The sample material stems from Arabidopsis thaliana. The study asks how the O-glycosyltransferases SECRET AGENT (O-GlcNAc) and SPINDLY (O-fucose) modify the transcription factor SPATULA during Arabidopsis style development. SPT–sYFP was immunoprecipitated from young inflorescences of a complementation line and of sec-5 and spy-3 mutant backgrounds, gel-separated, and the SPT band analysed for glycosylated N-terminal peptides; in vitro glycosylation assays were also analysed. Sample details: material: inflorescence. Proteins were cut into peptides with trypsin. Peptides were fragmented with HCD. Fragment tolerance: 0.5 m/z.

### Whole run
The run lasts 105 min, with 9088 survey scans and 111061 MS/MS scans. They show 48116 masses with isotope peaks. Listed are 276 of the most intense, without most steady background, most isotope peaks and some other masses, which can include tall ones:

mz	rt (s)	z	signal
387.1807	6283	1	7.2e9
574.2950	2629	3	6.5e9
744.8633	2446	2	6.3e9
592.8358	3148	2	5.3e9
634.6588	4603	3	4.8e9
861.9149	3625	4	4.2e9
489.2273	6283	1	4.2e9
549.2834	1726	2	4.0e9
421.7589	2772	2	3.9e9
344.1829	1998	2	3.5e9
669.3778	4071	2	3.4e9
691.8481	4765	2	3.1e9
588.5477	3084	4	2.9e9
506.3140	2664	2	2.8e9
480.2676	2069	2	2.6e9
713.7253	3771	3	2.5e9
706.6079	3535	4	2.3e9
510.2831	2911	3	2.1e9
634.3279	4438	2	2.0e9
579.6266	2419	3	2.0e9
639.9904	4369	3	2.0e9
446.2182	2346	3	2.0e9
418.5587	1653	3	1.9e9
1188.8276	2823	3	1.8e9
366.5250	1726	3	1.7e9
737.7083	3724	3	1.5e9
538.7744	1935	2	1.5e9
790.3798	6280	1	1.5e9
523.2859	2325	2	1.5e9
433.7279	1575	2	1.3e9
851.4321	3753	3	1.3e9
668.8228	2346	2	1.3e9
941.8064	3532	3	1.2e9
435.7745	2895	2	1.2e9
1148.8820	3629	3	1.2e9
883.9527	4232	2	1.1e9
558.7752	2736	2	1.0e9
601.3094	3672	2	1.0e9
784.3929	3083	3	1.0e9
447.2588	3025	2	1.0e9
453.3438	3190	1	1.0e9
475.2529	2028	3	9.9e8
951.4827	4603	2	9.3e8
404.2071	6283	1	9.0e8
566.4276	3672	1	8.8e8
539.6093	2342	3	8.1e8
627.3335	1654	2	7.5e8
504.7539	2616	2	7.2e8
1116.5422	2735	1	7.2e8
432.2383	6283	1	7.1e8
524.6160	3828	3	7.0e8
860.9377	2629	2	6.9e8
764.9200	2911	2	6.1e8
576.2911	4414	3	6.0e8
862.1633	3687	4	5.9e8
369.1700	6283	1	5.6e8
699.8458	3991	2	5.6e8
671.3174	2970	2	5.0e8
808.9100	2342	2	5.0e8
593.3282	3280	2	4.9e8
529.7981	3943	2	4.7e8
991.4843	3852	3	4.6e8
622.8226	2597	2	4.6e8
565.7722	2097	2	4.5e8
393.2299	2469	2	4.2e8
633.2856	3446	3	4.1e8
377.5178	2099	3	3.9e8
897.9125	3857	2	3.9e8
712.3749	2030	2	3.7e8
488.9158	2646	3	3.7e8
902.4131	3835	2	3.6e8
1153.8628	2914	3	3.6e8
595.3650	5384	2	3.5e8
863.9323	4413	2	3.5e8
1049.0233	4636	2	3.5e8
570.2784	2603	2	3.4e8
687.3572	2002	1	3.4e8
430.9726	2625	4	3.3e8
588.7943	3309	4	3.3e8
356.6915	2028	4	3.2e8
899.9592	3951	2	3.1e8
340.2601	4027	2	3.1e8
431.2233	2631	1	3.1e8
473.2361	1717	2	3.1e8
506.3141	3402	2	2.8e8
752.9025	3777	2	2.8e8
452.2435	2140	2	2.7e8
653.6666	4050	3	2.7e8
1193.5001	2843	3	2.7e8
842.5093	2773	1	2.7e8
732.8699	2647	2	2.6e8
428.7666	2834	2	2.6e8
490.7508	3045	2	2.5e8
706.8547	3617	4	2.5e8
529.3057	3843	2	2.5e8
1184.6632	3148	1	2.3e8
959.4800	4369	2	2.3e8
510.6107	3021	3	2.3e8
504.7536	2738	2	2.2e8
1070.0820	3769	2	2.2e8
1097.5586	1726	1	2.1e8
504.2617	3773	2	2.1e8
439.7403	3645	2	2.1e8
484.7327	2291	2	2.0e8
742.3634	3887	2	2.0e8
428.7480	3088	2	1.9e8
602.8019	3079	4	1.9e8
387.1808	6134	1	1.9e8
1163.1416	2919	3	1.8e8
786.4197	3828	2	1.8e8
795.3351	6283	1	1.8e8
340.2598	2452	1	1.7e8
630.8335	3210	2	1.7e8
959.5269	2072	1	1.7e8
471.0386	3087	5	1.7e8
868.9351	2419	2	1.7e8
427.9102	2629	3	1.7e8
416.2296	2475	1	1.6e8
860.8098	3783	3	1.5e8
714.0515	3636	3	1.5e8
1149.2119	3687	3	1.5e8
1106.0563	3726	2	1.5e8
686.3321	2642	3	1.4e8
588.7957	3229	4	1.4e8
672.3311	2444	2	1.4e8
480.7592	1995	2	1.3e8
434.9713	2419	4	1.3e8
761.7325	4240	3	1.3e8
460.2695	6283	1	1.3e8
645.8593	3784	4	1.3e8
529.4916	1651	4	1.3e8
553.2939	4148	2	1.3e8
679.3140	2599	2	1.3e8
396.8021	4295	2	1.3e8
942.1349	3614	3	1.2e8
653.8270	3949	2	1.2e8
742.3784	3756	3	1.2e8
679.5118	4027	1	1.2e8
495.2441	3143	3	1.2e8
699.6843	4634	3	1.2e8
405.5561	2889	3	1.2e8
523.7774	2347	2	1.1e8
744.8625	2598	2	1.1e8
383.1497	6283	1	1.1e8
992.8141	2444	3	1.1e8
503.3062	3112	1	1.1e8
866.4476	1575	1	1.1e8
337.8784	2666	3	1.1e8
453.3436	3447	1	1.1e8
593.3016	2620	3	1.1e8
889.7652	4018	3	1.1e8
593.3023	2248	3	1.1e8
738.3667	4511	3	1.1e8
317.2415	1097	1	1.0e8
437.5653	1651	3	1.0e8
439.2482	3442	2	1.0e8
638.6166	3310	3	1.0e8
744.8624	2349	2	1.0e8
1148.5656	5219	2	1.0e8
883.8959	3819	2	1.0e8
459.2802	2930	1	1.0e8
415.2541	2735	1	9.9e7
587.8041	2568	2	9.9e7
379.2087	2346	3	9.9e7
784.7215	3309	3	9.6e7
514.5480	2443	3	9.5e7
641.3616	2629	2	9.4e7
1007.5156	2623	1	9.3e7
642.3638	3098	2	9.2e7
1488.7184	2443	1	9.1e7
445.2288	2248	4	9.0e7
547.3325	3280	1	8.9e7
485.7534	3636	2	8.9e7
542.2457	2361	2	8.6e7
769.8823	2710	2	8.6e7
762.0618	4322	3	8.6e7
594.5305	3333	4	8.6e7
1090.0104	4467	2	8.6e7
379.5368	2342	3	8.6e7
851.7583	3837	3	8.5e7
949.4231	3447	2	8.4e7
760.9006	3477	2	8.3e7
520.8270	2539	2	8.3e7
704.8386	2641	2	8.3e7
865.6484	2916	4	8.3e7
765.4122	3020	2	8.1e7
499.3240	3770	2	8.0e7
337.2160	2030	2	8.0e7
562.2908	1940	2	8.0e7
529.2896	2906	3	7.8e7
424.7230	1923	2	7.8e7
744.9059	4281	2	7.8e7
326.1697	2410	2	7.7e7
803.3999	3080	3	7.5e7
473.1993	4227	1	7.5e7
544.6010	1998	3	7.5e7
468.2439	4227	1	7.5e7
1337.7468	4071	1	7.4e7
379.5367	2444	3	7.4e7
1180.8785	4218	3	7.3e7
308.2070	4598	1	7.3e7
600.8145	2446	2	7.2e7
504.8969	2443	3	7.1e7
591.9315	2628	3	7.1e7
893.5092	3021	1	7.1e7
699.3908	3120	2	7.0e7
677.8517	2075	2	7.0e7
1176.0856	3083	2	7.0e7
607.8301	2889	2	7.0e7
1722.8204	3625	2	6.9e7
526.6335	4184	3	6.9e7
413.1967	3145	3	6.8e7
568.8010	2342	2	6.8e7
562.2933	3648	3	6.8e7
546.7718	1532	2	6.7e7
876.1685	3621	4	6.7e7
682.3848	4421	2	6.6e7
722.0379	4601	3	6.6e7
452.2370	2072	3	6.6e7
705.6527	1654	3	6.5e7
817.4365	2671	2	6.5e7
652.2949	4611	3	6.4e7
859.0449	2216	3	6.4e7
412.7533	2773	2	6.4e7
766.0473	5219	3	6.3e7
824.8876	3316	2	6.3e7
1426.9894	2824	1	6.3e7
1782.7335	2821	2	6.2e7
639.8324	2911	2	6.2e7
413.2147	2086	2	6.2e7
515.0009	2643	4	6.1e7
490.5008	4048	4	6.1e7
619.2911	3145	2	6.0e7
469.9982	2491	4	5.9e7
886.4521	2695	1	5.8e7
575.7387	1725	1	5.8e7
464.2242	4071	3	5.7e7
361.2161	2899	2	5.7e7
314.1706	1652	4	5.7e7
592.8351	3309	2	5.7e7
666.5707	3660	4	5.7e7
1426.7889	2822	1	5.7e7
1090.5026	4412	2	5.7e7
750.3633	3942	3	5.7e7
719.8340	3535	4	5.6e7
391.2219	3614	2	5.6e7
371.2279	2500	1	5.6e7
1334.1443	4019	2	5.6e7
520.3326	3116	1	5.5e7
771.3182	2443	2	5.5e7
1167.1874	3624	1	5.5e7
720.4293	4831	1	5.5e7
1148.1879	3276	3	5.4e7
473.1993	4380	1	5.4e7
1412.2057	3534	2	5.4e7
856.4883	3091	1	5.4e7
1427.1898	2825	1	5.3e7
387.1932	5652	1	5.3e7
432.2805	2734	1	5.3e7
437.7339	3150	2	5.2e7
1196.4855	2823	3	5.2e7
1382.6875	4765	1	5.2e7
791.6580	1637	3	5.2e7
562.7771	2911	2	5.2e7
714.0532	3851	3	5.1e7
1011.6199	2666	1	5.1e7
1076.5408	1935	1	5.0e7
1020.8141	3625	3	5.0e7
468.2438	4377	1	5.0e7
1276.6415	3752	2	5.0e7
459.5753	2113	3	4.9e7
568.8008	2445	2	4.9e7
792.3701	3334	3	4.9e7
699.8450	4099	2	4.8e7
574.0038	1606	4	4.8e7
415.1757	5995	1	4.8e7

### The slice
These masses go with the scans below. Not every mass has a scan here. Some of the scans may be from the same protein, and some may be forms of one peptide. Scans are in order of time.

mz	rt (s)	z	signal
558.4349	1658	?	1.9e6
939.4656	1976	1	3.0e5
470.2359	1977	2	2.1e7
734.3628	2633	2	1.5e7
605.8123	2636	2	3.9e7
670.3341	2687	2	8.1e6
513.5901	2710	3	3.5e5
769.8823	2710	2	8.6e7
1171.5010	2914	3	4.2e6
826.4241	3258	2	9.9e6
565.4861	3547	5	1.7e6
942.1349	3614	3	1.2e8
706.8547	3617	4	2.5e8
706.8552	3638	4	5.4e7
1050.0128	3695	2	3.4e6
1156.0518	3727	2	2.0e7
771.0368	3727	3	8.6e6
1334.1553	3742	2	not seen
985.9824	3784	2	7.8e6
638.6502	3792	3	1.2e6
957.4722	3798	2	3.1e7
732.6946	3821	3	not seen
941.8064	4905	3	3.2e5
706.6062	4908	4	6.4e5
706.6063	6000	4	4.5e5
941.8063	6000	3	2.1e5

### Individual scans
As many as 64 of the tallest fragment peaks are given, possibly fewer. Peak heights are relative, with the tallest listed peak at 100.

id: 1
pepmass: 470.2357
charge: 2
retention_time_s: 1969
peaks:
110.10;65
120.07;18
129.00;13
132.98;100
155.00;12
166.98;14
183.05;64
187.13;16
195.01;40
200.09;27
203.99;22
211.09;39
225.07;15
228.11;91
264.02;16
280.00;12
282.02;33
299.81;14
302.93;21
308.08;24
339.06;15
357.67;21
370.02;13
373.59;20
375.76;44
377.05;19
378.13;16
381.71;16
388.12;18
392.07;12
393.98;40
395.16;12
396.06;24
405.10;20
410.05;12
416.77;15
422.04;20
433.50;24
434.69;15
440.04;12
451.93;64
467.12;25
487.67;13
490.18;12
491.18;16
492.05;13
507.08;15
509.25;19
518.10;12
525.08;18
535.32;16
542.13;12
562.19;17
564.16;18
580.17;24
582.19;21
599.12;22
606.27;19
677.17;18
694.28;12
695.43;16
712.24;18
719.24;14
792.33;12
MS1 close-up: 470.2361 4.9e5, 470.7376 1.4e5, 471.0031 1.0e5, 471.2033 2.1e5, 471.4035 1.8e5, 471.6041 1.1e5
Possible identities:
- LNIGHSNAN 0.99
Source protein: Transcription factor SPATULA (SPT, Q9FUA4)
Interpreted peaks: 110.10 (imm. H), 132.98 (y1), 200.09 (a2), 203.99 (y2), 211.09 (b2-NH3), 228.11 (b2), 388.12 (y4-NH3), 405.10 (y4), 535.32 (b5), 542.13 (y5), 582.19 (y6-NH3), 599.12 (y6), 694.28 (y7-H2O), 712.24 (y7), 719.24 (b7-NH3)

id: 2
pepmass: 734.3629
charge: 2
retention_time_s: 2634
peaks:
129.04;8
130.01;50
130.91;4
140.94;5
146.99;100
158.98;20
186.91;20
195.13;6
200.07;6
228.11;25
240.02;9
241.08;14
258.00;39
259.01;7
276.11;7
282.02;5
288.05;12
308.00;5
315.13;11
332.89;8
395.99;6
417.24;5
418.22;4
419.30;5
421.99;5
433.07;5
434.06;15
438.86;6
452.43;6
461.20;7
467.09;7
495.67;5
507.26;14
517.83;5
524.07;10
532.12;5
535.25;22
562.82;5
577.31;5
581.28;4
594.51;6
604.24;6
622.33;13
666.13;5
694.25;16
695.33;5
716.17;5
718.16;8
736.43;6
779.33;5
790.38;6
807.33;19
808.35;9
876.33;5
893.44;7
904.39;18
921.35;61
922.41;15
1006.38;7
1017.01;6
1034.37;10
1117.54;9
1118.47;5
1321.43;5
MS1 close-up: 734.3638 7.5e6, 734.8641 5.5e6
Possible identities:
- LNIGHSNANITGEQ 0.99
Source protein: Transcription factor SPATULA (SPT, Q9FUA4)
Interpreted peaks: 129.04 (y1-H2O), 130.01 (y1-NH3 or y2-NH3++), 146.99 (y1), 200.07 (a2), 228.11 (b2), 258.00 (y2-H2O), 276.11 (y2), 315.13 (y3-H2O), 434.06 (y4), 507.26 (a5), 535.25 (b5), 604.24 (b6-H2O), 622.33 (b6), 718.16 (b7-H2O), 736.43 (b7), 779.33 (a8), 790.38 (b8-NH3), 807.33 (b8), 808.35 (b8 13C), 893.44 (a9), 904.39 (b9-NH3), 921.35 (b9), 922.41 (b9 13C), 1034.37 (b10), 1117.54 (b11-H2O), 1321.43 (b13)

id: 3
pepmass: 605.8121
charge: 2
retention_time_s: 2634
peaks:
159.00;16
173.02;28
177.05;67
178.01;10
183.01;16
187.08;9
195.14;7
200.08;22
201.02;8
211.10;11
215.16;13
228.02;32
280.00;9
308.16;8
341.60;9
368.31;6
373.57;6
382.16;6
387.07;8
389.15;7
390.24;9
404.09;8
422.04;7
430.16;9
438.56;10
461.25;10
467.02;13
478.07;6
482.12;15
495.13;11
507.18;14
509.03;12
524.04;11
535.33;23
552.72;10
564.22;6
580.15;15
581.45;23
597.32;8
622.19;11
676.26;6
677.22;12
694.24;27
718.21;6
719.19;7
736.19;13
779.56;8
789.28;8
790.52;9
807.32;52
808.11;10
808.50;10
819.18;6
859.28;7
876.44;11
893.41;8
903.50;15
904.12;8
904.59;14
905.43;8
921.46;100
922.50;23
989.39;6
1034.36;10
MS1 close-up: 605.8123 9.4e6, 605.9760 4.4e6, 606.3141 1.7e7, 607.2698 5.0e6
Relative to scan 2, the neutral mass is about 257.10 Da lighter. Recurring here: scan 2's b2, b5, b6, b7, b8, b9 and b10. Moved by the same mass: scan 2's y4 to 177.05 (y2 here).
Possible identities:
- LNIGHSNANITG 0.99
Source protein: Transcription factor SPATULA (SPT, Q9FUA4)
Interpreted peaks: 159.00 (y2-H2O), 177.05 (y2), 200.08 (a2), 211.10 (b2-NH3), 228.02 (b2), 387.07 (y4-NH3), 404.09 (y4), 507.18 (a5), 535.33 (b5), 622.19 (b6), 676.26 (y7), 718.21 (b7-H2O), 719.19 (b7-NH3), 736.19 (b7), 789.28 (b8-H2O), 807.32 (b8), 903.50 (b9-H2O), 921.46 (b9), 922.50 (b9 13C), 1034.36 (b10)

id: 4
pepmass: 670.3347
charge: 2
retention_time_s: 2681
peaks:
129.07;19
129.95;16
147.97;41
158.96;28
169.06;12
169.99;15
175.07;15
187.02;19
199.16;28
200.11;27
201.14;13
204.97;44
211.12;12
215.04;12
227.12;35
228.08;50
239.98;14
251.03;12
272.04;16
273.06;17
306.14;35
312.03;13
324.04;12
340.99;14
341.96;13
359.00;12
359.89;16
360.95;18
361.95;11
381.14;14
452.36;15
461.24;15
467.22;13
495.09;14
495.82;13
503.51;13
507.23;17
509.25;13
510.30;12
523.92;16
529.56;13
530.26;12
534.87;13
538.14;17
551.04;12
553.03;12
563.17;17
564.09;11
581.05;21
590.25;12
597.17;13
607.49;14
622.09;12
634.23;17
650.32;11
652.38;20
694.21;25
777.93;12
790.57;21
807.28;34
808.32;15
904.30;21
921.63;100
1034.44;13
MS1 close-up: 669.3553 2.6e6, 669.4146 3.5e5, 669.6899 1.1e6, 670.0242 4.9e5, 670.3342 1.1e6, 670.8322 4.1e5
Compared with scan 2, this peptide measures about 128.06 Da lighter. Recurring here: that scan's b2, b6, b8, b9 and b10. Moved by the same mass: that scan's y2 to 147.97 (y1 here), y4 to 306.14 (y3 here).
Possible identities:
- LNIGHSNANITGE 0.99
Source protein: Transcription factor SPATULA (SPT, Q9FUA4)
Interpreted peaks: 147.97 (y1), 187.02 (y2-H2O), 204.97 (y2), 211.12 (b2-NH3), 228.08 (b2), 306.14 (y3), 324.04 (b3-NH3), 340.99 (b3), 381.14 (b4-NH3), 507.23 (a5), 622.09 (b6), 807.28 (b8), 808.32 (b8 13C), 904.30 (b9-NH3), 921.63 (b9), 1034.44 (b10)

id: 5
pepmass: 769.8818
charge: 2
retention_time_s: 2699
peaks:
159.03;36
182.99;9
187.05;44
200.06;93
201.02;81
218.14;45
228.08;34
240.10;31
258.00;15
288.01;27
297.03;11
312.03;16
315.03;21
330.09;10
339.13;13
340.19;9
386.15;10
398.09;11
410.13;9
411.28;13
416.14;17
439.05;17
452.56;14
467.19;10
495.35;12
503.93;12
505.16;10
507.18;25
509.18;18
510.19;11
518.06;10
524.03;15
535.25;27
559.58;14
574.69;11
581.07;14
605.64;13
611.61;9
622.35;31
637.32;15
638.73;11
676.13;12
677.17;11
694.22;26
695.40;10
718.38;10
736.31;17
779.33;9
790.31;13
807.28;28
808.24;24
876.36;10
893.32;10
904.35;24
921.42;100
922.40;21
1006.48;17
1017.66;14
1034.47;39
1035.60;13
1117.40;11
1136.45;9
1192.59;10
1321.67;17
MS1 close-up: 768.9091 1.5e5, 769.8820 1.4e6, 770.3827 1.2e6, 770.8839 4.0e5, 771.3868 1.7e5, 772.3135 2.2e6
Relative to scan 2, the neutral mass is about 71.04 Da heavier. Shared peaks include scan 2's b2, b5, b6, b7, b8, b9, b10 and b13. Moved by the same mass: that scan's y1 to 218.14 (y2 here), y4 to 505.16 (y5 here).
Possible identities:
- LNIGHSNANITGEQA 0.99
Source protein: Transcription factor SPATULA (SPT, Q9FUA4)
Interpreted peaks: 200.06 (a2 or y2-H2O), 218.14 (y2), 228.08 (b2), 330.09 (y3-NH3), 386.15 (y4-H2O), 398.09 (b4), 505.16 (y5), 507.18 (a5), 535.25 (b5), 622.35 (b6), 718.38 (b7-H2O), 736.31 (b7), 779.33 (a8), 790.31 (b8-NH3), 807.28 (b8), 904.35 (b9-NH3), 921.42 (b9), 922.40 (b9 13C), 1006.48 (a10), 1034.47 (b10), 1035.60 (b10 13C), 1192.59 (b12), 1321.67 (b13)

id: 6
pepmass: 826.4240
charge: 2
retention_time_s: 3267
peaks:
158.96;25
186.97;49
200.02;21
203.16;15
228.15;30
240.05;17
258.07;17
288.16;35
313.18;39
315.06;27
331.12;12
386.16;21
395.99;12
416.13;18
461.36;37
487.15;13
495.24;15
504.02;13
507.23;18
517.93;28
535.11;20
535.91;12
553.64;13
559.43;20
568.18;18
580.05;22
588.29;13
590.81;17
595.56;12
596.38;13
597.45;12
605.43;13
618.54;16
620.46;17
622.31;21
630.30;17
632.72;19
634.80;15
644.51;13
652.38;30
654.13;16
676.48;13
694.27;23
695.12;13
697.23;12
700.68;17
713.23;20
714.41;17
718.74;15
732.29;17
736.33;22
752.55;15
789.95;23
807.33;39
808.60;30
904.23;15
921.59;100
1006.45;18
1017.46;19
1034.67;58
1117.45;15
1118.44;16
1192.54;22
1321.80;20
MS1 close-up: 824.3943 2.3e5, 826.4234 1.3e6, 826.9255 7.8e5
Relative to scan 5, the neutral mass is about 113.08 Da heavier. Recurring here: scan 5's b5, b6, b7, b8, b9, b10, b12 and b13. Moved by the same mass: scan 5's y2 to 331.12 (y3 here).
Possible identities:
- LNIGHSNANITGEQAL 0.99
Source protein: Transcription factor SPATULA (SPT, Q9FUA4)
Interpreted peaks: 200.02 (a2), 203.16 (y2), 228.15 (b2), 313.18 (a3 or y3-H2O), 331.12 (y3), 461.36 (b9++), 507.23 (a5), 535.11 (b5), 605.43 (b6-NH3), 622.31 (b6), 736.33 (b7), 807.33 (b8), 921.59 (b9), 1017.46 (b10-NH3), 1034.67 (b10), 1117.45 (y11), 1192.54 (b12), 1321.80 (b13)

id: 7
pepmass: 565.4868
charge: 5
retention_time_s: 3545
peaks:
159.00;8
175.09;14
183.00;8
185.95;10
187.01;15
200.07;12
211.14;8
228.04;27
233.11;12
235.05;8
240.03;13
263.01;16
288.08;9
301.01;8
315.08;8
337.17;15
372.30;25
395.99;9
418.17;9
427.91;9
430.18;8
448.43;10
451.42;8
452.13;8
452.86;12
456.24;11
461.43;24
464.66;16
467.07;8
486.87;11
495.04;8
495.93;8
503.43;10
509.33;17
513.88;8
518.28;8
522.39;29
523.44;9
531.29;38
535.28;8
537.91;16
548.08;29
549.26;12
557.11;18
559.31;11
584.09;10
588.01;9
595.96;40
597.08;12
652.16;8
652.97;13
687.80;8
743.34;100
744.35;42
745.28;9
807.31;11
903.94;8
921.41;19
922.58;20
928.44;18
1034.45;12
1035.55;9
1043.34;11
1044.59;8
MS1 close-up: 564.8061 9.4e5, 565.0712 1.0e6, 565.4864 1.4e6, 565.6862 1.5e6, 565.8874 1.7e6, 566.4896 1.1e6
Against scan 6, this peptide measures about 1171.56 Da heavier. Shared peaks include scan 6's b2, b5, b8, b9, b9++ and b10.
Possible identities:
- LNIGHSNANITGEQALFDGQPDLKDR 0.99
Source protein: Transcription factor SPATULA (SPT, Q9FUA4)
Interpreted peaks: 175.09 (y1), 200.07 (a2), 228.04 (b2), 372.30 (y6++), 418.17 (y3), 461.43 (b9++), 464.66 (y8++), 522.39 (y9++), 531.29 (y4), 535.28 (b5), 595.96 (y10++), 687.80 (y12++), 743.34 (y6), 744.35 (y6 13C), 807.31 (b8), 921.41 (b9), 928.44 (y8), 1034.45 (b10), 1035.55 (b10 13C), 1043.34 (y9), 1044.59 (y19++)

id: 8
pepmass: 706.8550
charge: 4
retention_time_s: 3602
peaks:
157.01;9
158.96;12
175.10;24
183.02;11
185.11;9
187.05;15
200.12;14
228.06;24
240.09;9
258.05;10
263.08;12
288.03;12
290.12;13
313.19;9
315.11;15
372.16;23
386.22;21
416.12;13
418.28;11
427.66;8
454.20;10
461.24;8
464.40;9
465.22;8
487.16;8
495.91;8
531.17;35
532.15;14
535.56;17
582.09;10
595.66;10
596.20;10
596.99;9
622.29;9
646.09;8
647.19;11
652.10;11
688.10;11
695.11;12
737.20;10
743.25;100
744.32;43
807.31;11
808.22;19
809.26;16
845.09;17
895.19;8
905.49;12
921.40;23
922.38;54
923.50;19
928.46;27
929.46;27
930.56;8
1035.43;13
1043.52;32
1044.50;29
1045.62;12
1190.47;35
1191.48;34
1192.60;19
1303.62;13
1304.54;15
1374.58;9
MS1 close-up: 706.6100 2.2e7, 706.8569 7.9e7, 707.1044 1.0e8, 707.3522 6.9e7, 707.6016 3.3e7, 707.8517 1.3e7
Possible identities:
- LNIGHSNANITGEQALFDGQPDLKDR at M+1 0.55
- LNIGHSN[+0.9840]ANITGEQALFDGQPDLKDR 0.30
- another sequence or form 0.15
The extra dalton could be deamidation or an isotope peak.
Source protein: Transcription factor SPATULA (SPT, Q9FUA4)
Interpreted peaks, assuming the first: 175.10 (y1), 200.12 (a2), 228.06 (b2), 290.12 (y2), 313.19 (a3), 372.16 (y6++), 418.28 (y3), 461.24 (b9++), 531.17 (y4), 532.15 (y4 13C), 622.29 (b6), 743.25 (y6), 744.32 (y6 13C), 807.31 (b8), 845.09 (y15++), 895.19 (y16++), 921.40 (b9), 928.46 (y8), 1043.52 (y9), 1190.47 (y10), 1303.62 (y11), 1374.58 (y12)

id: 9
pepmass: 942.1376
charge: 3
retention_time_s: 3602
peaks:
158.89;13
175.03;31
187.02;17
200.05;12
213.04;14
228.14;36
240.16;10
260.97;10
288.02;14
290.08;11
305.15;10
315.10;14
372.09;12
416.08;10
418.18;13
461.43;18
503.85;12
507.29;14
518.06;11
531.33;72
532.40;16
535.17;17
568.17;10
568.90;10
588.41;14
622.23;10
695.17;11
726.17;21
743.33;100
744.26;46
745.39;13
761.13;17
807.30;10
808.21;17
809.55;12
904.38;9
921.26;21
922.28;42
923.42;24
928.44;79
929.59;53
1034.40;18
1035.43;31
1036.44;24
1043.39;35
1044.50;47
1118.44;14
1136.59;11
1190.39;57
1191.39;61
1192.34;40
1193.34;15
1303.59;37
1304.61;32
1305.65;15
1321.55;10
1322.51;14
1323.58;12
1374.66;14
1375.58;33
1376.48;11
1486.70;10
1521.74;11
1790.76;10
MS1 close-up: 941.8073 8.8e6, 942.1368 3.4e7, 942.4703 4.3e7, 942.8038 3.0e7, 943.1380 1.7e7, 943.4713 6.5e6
Compared with scan 7, the neutral mass is about 0.99 Da heavier. Shared peaks include that scan's y1, y3, y4, y6, y6++, y8, y9 and y19++.
Possible identities:
- LNIGHSN[+0.9840]ANITGEQALFDGQPDLKDR 0.70
- LNIGHSNAN[+0.9840]ITGEQALFDGQPDLKDR 0.20
- LNIGHSNANITGEQALFDGQPDLKDR at M+1 0.05
Source protein: Transcription factor SPATULA (SPT, Q9FUA4)
Interpreted peaks, assuming the first: 175.03 (y1), 200.05 (a2), 228.14 (b2), 290.08 (y2), 372.09 (y6++), 418.18 (y3), 531.33 (y4), 532.40 (y4 13C), 535.17 (b5), 568.90 (b11++), 622.23 (b6), 726.17 (b14++ or y6-NH3), 743.33 (y6), 744.26 (y6 13C), 761.13 (b15++), 807.30 (y14-H2O++), 904.38 (b9-H2O or y25+++), 922.28 (b9), 923.42 (b9 13C), 928.44 (y8), 929.59 (y8 13C), 1035.43 (b10), 1036.44 (b10 13C), 1043.39 (y9), 1044.50 (y19++), 1118.44 (b11-H2O), 1136.59 (b11 or y21-H2O++), 1190.39 (y10), 1303.59 (y11), 1304.61 (y11 13C), 1322.51 (b13), 1323.58 (b13 13C), 1374.66 (y12), 1521.74 (b15)

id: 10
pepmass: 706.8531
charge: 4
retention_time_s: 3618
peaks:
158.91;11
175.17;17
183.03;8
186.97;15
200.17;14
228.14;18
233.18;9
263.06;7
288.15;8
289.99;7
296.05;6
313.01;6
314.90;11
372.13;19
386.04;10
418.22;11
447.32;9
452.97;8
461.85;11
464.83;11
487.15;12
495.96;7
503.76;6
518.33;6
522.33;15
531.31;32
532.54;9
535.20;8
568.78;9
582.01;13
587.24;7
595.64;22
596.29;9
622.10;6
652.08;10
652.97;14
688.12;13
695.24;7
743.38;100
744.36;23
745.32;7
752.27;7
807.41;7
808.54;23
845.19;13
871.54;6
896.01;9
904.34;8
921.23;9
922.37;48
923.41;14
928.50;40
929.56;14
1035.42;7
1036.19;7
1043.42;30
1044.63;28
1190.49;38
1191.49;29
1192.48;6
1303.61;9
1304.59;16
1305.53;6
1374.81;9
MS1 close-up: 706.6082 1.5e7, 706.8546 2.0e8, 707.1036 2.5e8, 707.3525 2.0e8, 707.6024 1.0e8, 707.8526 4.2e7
Compared with scan 7, the neutral mass is about 0.99 Da heavier. Recurring here: that scan's y4, y6, y6++, y8, y8++, y9, y9++ and y12++.
Possible identities:
- LNIGHSNAN[+0.9840]ITGEQALFDGQPDLKDR 0.55
- LNIGHSN[+0.9840]ANITGEQALFDGQPDLKDR 0.40
These differ only in where the modification sits.
Source protein: Transcription factor SPATULA (SPT, Q9FUA4)
Interpreted peaks, assuming the first: 175.17 (y1), 200.17 (a2), 228.14 (b2), 289.99 (y2), 372.13 (y6++), 418.22 (y3), 461.85 (b9++), 464.83 (y8++), 522.33 (y9++), 531.31 (y4), 535.20 (b5), 568.78 (b11++), 652.97 (b13-H2O++), 688.12 (y12++), 743.38 (y6), 744.36 (y6 13C), 807.41 (b8), 845.19 (y15++), 871.54 (y7), 922.37 (b9), 923.41 (b9 13C), 928.50 (y8), 929.56 (y8 13C), 1035.42 (b10), 1043.42 (y9), 1190.49 (y10), 1191.49 (y10 13C), 1303.61 (y11), 1304.59 (b13-H2O), 1305.53 (b13-H2O 13C), 1374.81 (y12)

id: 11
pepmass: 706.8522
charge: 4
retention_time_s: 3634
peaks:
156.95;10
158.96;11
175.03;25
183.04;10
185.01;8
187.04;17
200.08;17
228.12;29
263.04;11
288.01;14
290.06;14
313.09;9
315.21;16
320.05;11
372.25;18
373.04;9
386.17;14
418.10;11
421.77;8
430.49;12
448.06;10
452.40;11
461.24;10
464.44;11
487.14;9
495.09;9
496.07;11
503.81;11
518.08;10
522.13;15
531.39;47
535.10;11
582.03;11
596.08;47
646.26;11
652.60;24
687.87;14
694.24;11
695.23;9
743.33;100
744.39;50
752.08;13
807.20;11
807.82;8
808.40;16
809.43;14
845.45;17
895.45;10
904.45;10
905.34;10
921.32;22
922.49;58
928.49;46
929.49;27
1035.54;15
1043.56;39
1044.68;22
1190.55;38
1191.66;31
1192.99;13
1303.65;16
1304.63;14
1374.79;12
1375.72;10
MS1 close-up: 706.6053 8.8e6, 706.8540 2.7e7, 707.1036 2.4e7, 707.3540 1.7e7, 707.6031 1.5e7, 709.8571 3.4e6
Against scan 7, this peptide measures about 0.98 Da heavier. Shared peaks include that scan's y3, y4, y6, y6++, y8, y9, y10++ and y12++.
Possible identities:
- LNIGHSN[+0.9840]ANITGEQALFDGQPDLKDR 0.65
- LNIGHSNAN[+0.9840]ITGEQALFDGQPDLKDR 0.20
- LN[+0.9840]IGHSNANITGEQALFDGQPDLKDR 0.05
These differ only in where the modification sits.
Source protein: Transcription factor SPATULA (SPT, Q9FUA4)
Interpreted peaks, assuming the first: 175.03 (y1), 200.08 (a2 or b4++), 228.12 (b2), 290.06 (y2), 372.25 (y6++), 418.10 (y3), 531.39 (y4), 596.08 (y10++), 646.26 (y5), 687.87 (y12++), 743.33 (y6), 744.39 (y6 13C), 752.08 (y13++), 808.40 (b8), 895.45 (y16++), 904.45 (b9-H2O or y25+++), 922.49 (b9), 928.49 (y8), 929.49 (y8 13C), 1035.54 (b10), 1043.56 (y9), 1190.55 (y10), 1191.66 (y10 13C), 1303.65 (y11), 1374.79 (y12), 1375.72 (y12 13C)

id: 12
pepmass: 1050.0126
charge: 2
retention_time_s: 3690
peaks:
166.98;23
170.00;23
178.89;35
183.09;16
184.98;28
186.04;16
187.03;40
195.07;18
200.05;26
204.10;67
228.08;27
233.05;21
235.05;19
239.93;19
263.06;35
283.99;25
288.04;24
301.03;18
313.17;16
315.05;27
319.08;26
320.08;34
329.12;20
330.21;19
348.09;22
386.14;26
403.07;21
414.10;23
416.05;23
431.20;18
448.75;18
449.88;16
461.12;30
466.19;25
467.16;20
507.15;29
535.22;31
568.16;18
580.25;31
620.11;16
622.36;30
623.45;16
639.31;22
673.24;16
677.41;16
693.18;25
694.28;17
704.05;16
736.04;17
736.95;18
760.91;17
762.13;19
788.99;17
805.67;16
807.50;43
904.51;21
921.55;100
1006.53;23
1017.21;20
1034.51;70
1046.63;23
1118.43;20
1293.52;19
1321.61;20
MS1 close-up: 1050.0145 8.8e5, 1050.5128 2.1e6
Against scan 6, this peptide measures about 447.18 Da heavier. Shared peaks include scan 6's b2, b5, b6, b8, b9, b10 and b13.
Possible identities:
- LNIGHSNANITGEQALFDGQ 0.99
Source protein: Transcription factor SPATULA (SPT, Q9FUA4)
Interpreted peaks: 187.03 (y2-NH3), 200.05 (a2), 204.10 (y2), 228.08 (b2), 313.17 (a3), 319.08 (y3), 466.19 (y4), 535.22 (b5), 622.36 (b6), 623.45 (b6 13C), 760.91 (b15++), 807.50 (b8), 904.51 (b9-NH3), 921.55 (b9), 1006.53 (a10), 1034.51 (b10), 1321.61 (b13)

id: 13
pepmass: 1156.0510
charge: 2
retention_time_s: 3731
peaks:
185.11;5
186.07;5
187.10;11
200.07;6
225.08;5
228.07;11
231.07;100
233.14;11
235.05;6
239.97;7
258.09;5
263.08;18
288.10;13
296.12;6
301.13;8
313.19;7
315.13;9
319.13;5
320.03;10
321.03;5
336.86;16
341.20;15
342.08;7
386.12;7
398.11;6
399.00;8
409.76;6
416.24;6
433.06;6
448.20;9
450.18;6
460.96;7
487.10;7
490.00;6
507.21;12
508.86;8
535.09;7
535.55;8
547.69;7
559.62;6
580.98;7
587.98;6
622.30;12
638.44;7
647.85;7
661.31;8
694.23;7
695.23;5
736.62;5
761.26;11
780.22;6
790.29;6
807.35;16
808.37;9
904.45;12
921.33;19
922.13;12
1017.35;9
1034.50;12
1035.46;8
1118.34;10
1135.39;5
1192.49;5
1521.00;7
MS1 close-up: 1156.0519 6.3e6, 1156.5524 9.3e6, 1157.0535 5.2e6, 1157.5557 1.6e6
Relative to scan 12, this peptide measures about 212.08 Da heavier. The peaks in common include that scan's b2, b6, b8, b9 and b10. Shifted by that mass: scan 12's y2 to 416.24 (y4 here).
Possible identities:
- LNIGHSNANITGEQALFDGQPD 0.99
Source protein: Transcription factor SPATULA (SPT, Q9FUA4)
Interpreted peaks: 200.07 (a2), 228.07 (b2), 231.07 (y2), 313.19 (a3), 341.20 (b3), 416.24 (y4), 507.21 (a5), 622.30 (b6), 790.29 (b8-NH3), 807.35 (b8), 808.37 (b8 13C), 904.45 (b9-NH3), 921.33 (b9), 1017.35 (b10-NH3), 1034.50 (b10), 1035.46 (b10 13C), 1192.49 (b12)

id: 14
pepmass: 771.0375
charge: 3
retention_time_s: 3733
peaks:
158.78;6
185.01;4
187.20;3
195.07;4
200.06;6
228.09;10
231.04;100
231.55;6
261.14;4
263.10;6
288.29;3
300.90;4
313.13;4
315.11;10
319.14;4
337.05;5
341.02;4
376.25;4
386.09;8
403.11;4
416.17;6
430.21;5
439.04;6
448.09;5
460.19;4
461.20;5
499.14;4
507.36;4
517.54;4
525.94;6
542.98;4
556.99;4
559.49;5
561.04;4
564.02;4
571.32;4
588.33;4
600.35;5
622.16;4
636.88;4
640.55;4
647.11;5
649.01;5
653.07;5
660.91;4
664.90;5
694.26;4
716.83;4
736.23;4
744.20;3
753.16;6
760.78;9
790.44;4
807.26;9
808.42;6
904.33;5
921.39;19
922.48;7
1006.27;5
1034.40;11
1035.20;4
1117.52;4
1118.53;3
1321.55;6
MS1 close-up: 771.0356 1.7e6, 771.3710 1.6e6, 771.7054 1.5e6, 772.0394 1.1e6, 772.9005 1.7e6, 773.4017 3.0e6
The same neutral mass as scan 13, in a different charge state and at about the same time. The peaks in common include scan 13's b2, b8, b9, b10, y2 and y4.
Possible identities:
- LNIGHSNANITGEQALFDGQPD 0.99
Source protein: Transcription factor SPATULA (SPT, Q9FUA4)
Interpreted peaks: 200.06 (a2), 228.09 (b2), 231.04 (y2), 313.13 (a3), 416.17 (y4), 461.20 (b9++), 736.23 (b7), 760.78 (b15++), 807.26 (b8), 904.33 (b9-NH3), 921.39 (b9), 922.48 (b9 13C), 1034.40 (b10), 1035.20 (b10 13C), 1117.52 (b11-H2O), 1321.55 (b13)

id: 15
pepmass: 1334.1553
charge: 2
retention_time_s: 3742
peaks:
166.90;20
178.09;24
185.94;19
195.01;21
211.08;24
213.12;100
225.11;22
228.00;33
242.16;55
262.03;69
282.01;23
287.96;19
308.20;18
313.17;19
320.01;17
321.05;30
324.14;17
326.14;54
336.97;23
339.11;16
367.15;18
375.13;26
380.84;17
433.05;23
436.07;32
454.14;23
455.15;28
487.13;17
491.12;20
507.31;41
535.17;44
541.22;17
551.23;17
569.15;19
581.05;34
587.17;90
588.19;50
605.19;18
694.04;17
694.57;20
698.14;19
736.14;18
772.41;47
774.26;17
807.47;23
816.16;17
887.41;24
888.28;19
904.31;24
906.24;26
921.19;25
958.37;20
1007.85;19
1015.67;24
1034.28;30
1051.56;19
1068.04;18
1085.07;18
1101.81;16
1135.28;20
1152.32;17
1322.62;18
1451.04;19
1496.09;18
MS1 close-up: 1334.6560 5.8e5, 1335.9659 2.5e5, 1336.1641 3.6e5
Against scan 7, the neutral mass is about 156.10 Da lighter. The peaks in common include that scan's b2, b5, b8 and b9. Shifted by that mass: scan 7's y3 to 262.03 (y2 here), y4 to 375.13 (y3 here), y6 to 587.17 (y5 here), y8 to 772.41 (y7 here), y9 to 887.41 (y8 here).
Possible identities:
- LNIGHSNANITGEQALFDGQPDLKD 0.99
Source protein: Transcription factor SPATULA (SPT, Q9FUA4)
Interpreted peaks: 211.08 (b2-NH3), 228.00 (b2), 262.03 (y2), 313.17 (a3), 324.14 (b3-NH3), 375.13 (y3), 535.17 (b5), 569.15 (y5-H2O), 587.17 (y5), 605.19 (b6-NH3), 698.14 (y6-NH3), 736.14 (b7), 772.41 (y7), 807.47 (b8), 887.41 (y8), 904.31 (b9-NH3), 921.19 (b9), 1034.28 (y9 or b10), 1135.28 (b11 or y21++)

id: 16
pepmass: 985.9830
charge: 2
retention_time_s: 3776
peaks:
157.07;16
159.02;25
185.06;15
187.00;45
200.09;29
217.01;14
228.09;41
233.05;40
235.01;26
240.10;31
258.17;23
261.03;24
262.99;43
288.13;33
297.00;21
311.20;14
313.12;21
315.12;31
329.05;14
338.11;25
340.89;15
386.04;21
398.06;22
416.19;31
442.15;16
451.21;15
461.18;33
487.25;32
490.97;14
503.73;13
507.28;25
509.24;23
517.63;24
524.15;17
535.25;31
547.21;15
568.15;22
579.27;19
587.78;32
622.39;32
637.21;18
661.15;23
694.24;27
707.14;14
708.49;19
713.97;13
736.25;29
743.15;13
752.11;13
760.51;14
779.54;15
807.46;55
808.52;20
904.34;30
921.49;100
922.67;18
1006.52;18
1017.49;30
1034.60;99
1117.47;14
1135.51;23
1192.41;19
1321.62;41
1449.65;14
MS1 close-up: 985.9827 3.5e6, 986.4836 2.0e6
Compared with scan 12, the neutral mass is about 128.06 Da lighter. Shared peaks include that scan's b2, b5, b6, b8, b9, b10 and b13. Moved by the same mass: scan 12's y4 to 338.11 (y3 here).
Possible identities:
- LNIGHSNANITGEQALFDG 0.99
Source protein: Transcription factor SPATULA (SPT, Q9FUA4)
Interpreted peaks: 200.09 (a2), 228.09 (b2), 313.12 (a3), 338.11 (y3), 451.21 (y4), 461.18 (b9++), 507.28 (a5), 535.25 (b5), 622.39 (b6), 736.25 (b7), 779.54 (y7 or a8), 807.46 (b8), 808.52 (b8 13C), 921.49 (b9), 922.67 (b9 13C), 1006.52 (a10), 1017.49 (b10-NH3), 1034.60 (b10), 1135.51 (b11), 1321.62 (b13), 1449.65 (b14)

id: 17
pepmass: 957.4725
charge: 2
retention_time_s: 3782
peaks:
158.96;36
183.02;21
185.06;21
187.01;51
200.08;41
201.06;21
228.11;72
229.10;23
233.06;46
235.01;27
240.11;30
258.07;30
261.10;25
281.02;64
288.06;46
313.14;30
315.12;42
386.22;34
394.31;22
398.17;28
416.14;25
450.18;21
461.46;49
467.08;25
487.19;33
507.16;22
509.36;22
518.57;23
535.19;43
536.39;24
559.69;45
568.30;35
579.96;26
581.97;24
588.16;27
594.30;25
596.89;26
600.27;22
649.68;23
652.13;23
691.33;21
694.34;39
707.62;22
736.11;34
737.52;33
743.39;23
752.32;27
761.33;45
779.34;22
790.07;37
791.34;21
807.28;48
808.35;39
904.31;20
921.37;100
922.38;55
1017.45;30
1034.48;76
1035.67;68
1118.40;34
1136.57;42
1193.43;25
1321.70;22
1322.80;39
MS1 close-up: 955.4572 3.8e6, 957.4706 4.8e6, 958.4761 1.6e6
Compared with scan 16, the neutral mass is about 57.02 Da lighter. Recurring here: scan 16's b2, b5, b8, b9, b10 and b13. Shifted by that mass: scan 16's y3 to 281.02 (y2 here), y4 to 394.31 (y3 here).
Possible identities:
- LNIGHSNANITGEQALFD 0.99
Source protein: Transcription factor SPATULA (SPT, Q9FUA4)
Interpreted peaks: 200.08 (a2), 228.11 (b2), 281.02 (y2), 313.14 (a3), 394.31 (y3), 398.17 (b4), 507.16 (a5), 535.19 (b5), 568.30 (b11++), 594.30 (a6), 596.89 (b12++), 779.34 (y7 or a8), 807.28 (b8), 904.31 (b9-NH3), 921.37 (b9), 922.38 (b9 13C), 1017.45 (b10-NH3), 1034.48 (b10), 1321.70 (b13)

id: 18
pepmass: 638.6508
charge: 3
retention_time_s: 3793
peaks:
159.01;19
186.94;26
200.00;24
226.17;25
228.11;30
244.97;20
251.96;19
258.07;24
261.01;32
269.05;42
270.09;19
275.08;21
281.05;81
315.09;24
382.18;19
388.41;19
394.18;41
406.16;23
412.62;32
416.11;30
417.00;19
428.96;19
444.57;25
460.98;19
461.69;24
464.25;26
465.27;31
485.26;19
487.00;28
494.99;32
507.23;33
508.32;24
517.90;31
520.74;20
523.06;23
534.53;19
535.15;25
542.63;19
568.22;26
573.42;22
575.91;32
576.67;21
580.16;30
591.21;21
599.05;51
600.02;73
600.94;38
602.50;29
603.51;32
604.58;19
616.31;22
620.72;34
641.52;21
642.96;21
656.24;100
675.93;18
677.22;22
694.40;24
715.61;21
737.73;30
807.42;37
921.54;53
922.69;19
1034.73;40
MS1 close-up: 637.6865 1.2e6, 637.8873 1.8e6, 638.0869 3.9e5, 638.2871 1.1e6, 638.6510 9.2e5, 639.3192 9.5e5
The same neutral mass as scan 17, in a different charge state and at about the same time. Recurring here: that scan's b2, b8, b9, b11++, y2 and y3.
Possible identities:
- LNIGHSNANITGEQALFD 0.99
Source protein: Transcription factor SPATULA (SPT, Q9FUA4)
Interpreted peaks: 228.11 (b2), 281.05 (y2), 394.18 (y3), 461.69 (b9++), 465.27 (y4), 517.90 (b10++), 568.22 (b11++), 807.42 (b8), 921.54 (b9), 922.69 (b9 13C)

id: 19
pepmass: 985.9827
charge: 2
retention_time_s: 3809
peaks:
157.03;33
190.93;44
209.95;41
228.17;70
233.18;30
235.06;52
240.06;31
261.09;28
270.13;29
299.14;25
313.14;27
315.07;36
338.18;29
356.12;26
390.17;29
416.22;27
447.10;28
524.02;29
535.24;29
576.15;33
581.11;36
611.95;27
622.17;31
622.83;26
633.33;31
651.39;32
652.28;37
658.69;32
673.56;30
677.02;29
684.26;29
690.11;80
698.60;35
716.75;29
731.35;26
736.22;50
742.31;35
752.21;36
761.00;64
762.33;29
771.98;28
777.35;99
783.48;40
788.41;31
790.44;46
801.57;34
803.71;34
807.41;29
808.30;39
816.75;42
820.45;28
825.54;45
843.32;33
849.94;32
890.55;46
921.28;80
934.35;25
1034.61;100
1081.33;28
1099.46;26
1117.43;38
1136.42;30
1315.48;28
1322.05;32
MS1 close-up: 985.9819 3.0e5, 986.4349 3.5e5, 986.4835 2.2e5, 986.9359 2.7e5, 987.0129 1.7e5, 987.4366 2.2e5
The same precursor as scan 16. Recurring here: scan 16's b2, b5, b6, b7, b8, b9, b10 and y3.
Possible identities:
- LNIGHSNANITGEQALFDG 0.99
Source protein: Transcription factor SPATULA (SPT, Q9FUA4)
Interpreted peaks: 190.93 (y2), 209.95 (b2-H2O), 228.17 (b2), 313.14 (a3), 338.18 (y3), 535.24 (b5), 622.17 (b6), 736.22 (b7), 762.33 (y7-NH3), 807.41 (b8), 921.28 (b9), 1034.61 (b10), 1117.43 (b11-H2O)

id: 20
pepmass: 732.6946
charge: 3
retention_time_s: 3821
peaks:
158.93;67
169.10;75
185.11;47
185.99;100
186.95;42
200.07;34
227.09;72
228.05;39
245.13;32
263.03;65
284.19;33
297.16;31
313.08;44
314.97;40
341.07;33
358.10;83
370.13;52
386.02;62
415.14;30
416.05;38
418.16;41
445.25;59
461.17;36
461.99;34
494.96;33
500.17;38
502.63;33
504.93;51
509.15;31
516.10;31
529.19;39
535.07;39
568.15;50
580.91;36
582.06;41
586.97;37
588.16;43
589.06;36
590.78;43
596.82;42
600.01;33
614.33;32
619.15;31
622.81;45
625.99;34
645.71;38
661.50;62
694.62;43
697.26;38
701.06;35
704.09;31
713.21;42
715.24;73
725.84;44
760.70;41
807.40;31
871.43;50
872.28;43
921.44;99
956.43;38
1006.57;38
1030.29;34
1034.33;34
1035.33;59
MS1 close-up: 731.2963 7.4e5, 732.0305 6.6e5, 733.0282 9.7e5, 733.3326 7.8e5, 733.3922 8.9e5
Relative to scan 12, the neutral mass is about 97.05 Da heavier. Shared peaks include that scan's b8 and b9. Shifted by that mass: scan 12's y3 to 416.05 (y4 here).
Possible identities:
- LNIGHSNANITGEQALFDGQP 0.99
Source protein: Transcription factor SPATULA (SPT, Q9FUA4)
Interpreted peaks: 200.07 (a2), 341.07 (b3), 416.05 (y4), 596.82 (b12++), 661.50 (b13++), 807.40 (b8), 921.44 (b9)

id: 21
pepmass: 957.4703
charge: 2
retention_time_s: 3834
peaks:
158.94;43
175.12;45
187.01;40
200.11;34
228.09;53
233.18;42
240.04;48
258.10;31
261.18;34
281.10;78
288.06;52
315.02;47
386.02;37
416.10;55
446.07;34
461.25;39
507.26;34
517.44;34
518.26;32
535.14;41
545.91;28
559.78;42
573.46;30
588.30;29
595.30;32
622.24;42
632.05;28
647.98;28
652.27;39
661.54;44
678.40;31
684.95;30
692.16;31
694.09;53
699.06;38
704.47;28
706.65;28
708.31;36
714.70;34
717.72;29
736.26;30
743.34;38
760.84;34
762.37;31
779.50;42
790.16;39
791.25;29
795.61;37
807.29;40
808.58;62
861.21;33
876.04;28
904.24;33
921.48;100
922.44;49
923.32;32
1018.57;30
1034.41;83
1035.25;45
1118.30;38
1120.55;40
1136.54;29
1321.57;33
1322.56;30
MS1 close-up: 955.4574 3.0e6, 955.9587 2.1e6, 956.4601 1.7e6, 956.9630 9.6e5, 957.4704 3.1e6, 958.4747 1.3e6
Same precursor as scan 17. The peaks in common include scan 17's b2, b5, b8, b9, b10, b13 and y2.
Possible identities:
- LNIGHSNANITGEQALFD 0.99
Source protein: Transcription factor SPATULA (SPT, Q9FUA4)
Interpreted peaks: 200.11 (a2), 228.09 (b2), 281.10 (y2), 535.14 (b5), 622.24 (b6), 736.26 (b7), 779.50 (y7), 807.29 (b8), 921.48 (b9), 922.44 (b9 13C), 1034.41 (b10), 1035.25 (b10 13C), 1321.57 (b13), 1322.56 (b13 13C)

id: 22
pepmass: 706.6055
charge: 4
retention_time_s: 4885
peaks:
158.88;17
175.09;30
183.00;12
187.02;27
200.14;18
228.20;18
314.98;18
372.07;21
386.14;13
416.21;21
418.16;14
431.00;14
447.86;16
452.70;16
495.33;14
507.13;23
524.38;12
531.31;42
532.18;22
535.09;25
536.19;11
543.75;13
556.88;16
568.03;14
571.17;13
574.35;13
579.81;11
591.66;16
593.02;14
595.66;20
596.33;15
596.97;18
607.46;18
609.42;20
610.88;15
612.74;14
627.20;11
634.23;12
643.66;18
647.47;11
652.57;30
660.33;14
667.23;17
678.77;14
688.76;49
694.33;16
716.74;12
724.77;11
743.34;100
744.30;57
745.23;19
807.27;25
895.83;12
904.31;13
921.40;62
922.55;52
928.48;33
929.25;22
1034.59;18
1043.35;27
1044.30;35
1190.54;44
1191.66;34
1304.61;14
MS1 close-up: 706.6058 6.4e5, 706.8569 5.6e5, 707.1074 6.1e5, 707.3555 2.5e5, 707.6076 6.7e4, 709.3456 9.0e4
Same neutral mass as scan 7, in a different charge state, but 22 min later. Shared peaks include scan 7's b10, y1, y3, y4, y6, y8, y9 and y19++.
Possible identities:
- LNIGHSNANITGEQALFDGQPDLKDR 0.99
Source protein: Transcription factor SPATULA (SPT, Q9FUA4)
Interpreted peaks: 175.09 (y1), 200.14 (a2), 228.20 (b2), 418.16 (y3), 531.31 (y4), 596.97 (b12++), 652.57 (y11++ or b13-H2O++), 743.34 (y6), 744.30 (y6 13C), 807.27 (b8), 904.31 (y25+++ or b9-NH3), 921.40 (b9), 928.48 (y8), 1034.59 (b10), 1043.35 (y9), 1044.30 (y19++), 1190.54 (y10), 1191.66 (y10 13C), 1304.61 (b13-NH3)

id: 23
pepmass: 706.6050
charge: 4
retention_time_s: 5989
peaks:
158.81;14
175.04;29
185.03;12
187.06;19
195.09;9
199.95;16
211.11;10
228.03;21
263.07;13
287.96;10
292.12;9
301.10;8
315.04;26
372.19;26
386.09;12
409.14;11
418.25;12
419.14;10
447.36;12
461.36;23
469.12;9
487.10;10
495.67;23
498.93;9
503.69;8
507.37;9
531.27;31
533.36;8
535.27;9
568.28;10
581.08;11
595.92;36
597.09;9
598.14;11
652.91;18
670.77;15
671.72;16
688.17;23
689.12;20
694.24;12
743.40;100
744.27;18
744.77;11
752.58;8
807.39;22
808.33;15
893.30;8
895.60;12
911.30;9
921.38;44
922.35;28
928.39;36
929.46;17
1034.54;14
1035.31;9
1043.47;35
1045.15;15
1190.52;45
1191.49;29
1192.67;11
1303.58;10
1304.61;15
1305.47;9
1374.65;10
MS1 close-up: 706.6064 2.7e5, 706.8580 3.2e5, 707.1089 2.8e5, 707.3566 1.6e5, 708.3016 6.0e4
Same precursor as scan 22, but 18 min later. Shared peaks include scan 22's b10, y1, y3, y4, y6, y8, y9 and y10.
Possible identities:
- LNIGHSNANITGEQALFDGQPDLKDR 0.99
Source protein: Transcription factor SPATULA (SPT, Q9FUA4)
Interpreted peaks: 175.04 (y1), 228.03 (b2), 372.19 (y6++), 418.25 (y3), 461.36 (b9++), 531.27 (y4), 535.27 (b5), 568.28 (b11++), 595.92 (y10++), 743.40 (y6), 744.27 (y6 13C), 807.39 (b8), 895.60 (y16++), 921.38 (b9), 922.35 (b9 13C), 928.39 (y8), 929.46 (y8 13C), 1034.54 (b10), 1043.47 (y9), 1190.52 (y10), 1191.49 (y10 13C), 1303.58 (y11), 1374.65 (y12)

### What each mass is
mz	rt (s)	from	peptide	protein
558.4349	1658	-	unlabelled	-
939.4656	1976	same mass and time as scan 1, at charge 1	LNIGHSNAN	SPT
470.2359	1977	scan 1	LNIGHSNAN	SPT
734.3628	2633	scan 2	LNIGHSNANITGEQ	SPT
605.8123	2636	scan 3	LNIGHSNANITG	SPT
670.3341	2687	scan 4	LNIGHSNANITGE	SPT
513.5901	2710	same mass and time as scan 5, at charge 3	LNIGHSNANITGEQA	SPT
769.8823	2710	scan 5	LNIGHSNANITGEQA	SPT
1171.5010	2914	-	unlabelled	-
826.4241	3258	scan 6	LNIGHSNANITGEQAL	SPT
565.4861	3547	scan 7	LNIGHSNANITGEQALFDGQPDLKDR	SPT
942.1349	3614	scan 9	LNIGHSN[+0.9840]ANITGEQALFDGQPDLKDR (modification uncertain)	SPT
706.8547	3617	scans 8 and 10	LNIGHSNANITGEQALFDGQPDLKDR at M+1 (uncertain)	SPT
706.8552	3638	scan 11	LNIGHSN[+0.9840]ANITGEQALFDGQPDLKDR (site uncertain)	SPT
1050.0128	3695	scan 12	LNIGHSNANITGEQALFDGQ	SPT
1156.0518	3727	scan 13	LNIGHSNANITGEQALFDGQPD	SPT
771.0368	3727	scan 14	LNIGHSNANITGEQALFDGQPD	SPT
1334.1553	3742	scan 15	LNIGHSNANITGEQALFDGQPDLKD	SPT
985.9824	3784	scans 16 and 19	LNIGHSNANITGEQALFDG	SPT
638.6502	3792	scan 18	LNIGHSNANITGEQALFD	SPT
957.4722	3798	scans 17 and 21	LNIGHSNANITGEQALFD	SPT
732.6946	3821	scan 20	LNIGHSNANITGEQALFDGQP	SPT
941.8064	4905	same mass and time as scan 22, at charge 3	LNIGHSNANITGEQALFDGQPDLKDR	SPT
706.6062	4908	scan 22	LNIGHSNANITGEQALFDGQPDLKDR	SPT
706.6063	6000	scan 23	LNIGHSNANITGEQALFDGQPDLKDR	SPT
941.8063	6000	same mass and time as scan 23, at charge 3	LNIGHSNANITGEQALFDGQPDLKDR	SPT

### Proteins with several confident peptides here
- Scans 1, 2, 3, 4, 5, 6, 7, 8, 9, 10, 11, 12, 13, 14, 15, 16, 17, 18, 19, 20, 21, 22 and 23: 13 peptides of Transcription factor SPATULA (SPT, Q9FUA4). These scans cover residues 346-371 of its 373 residues.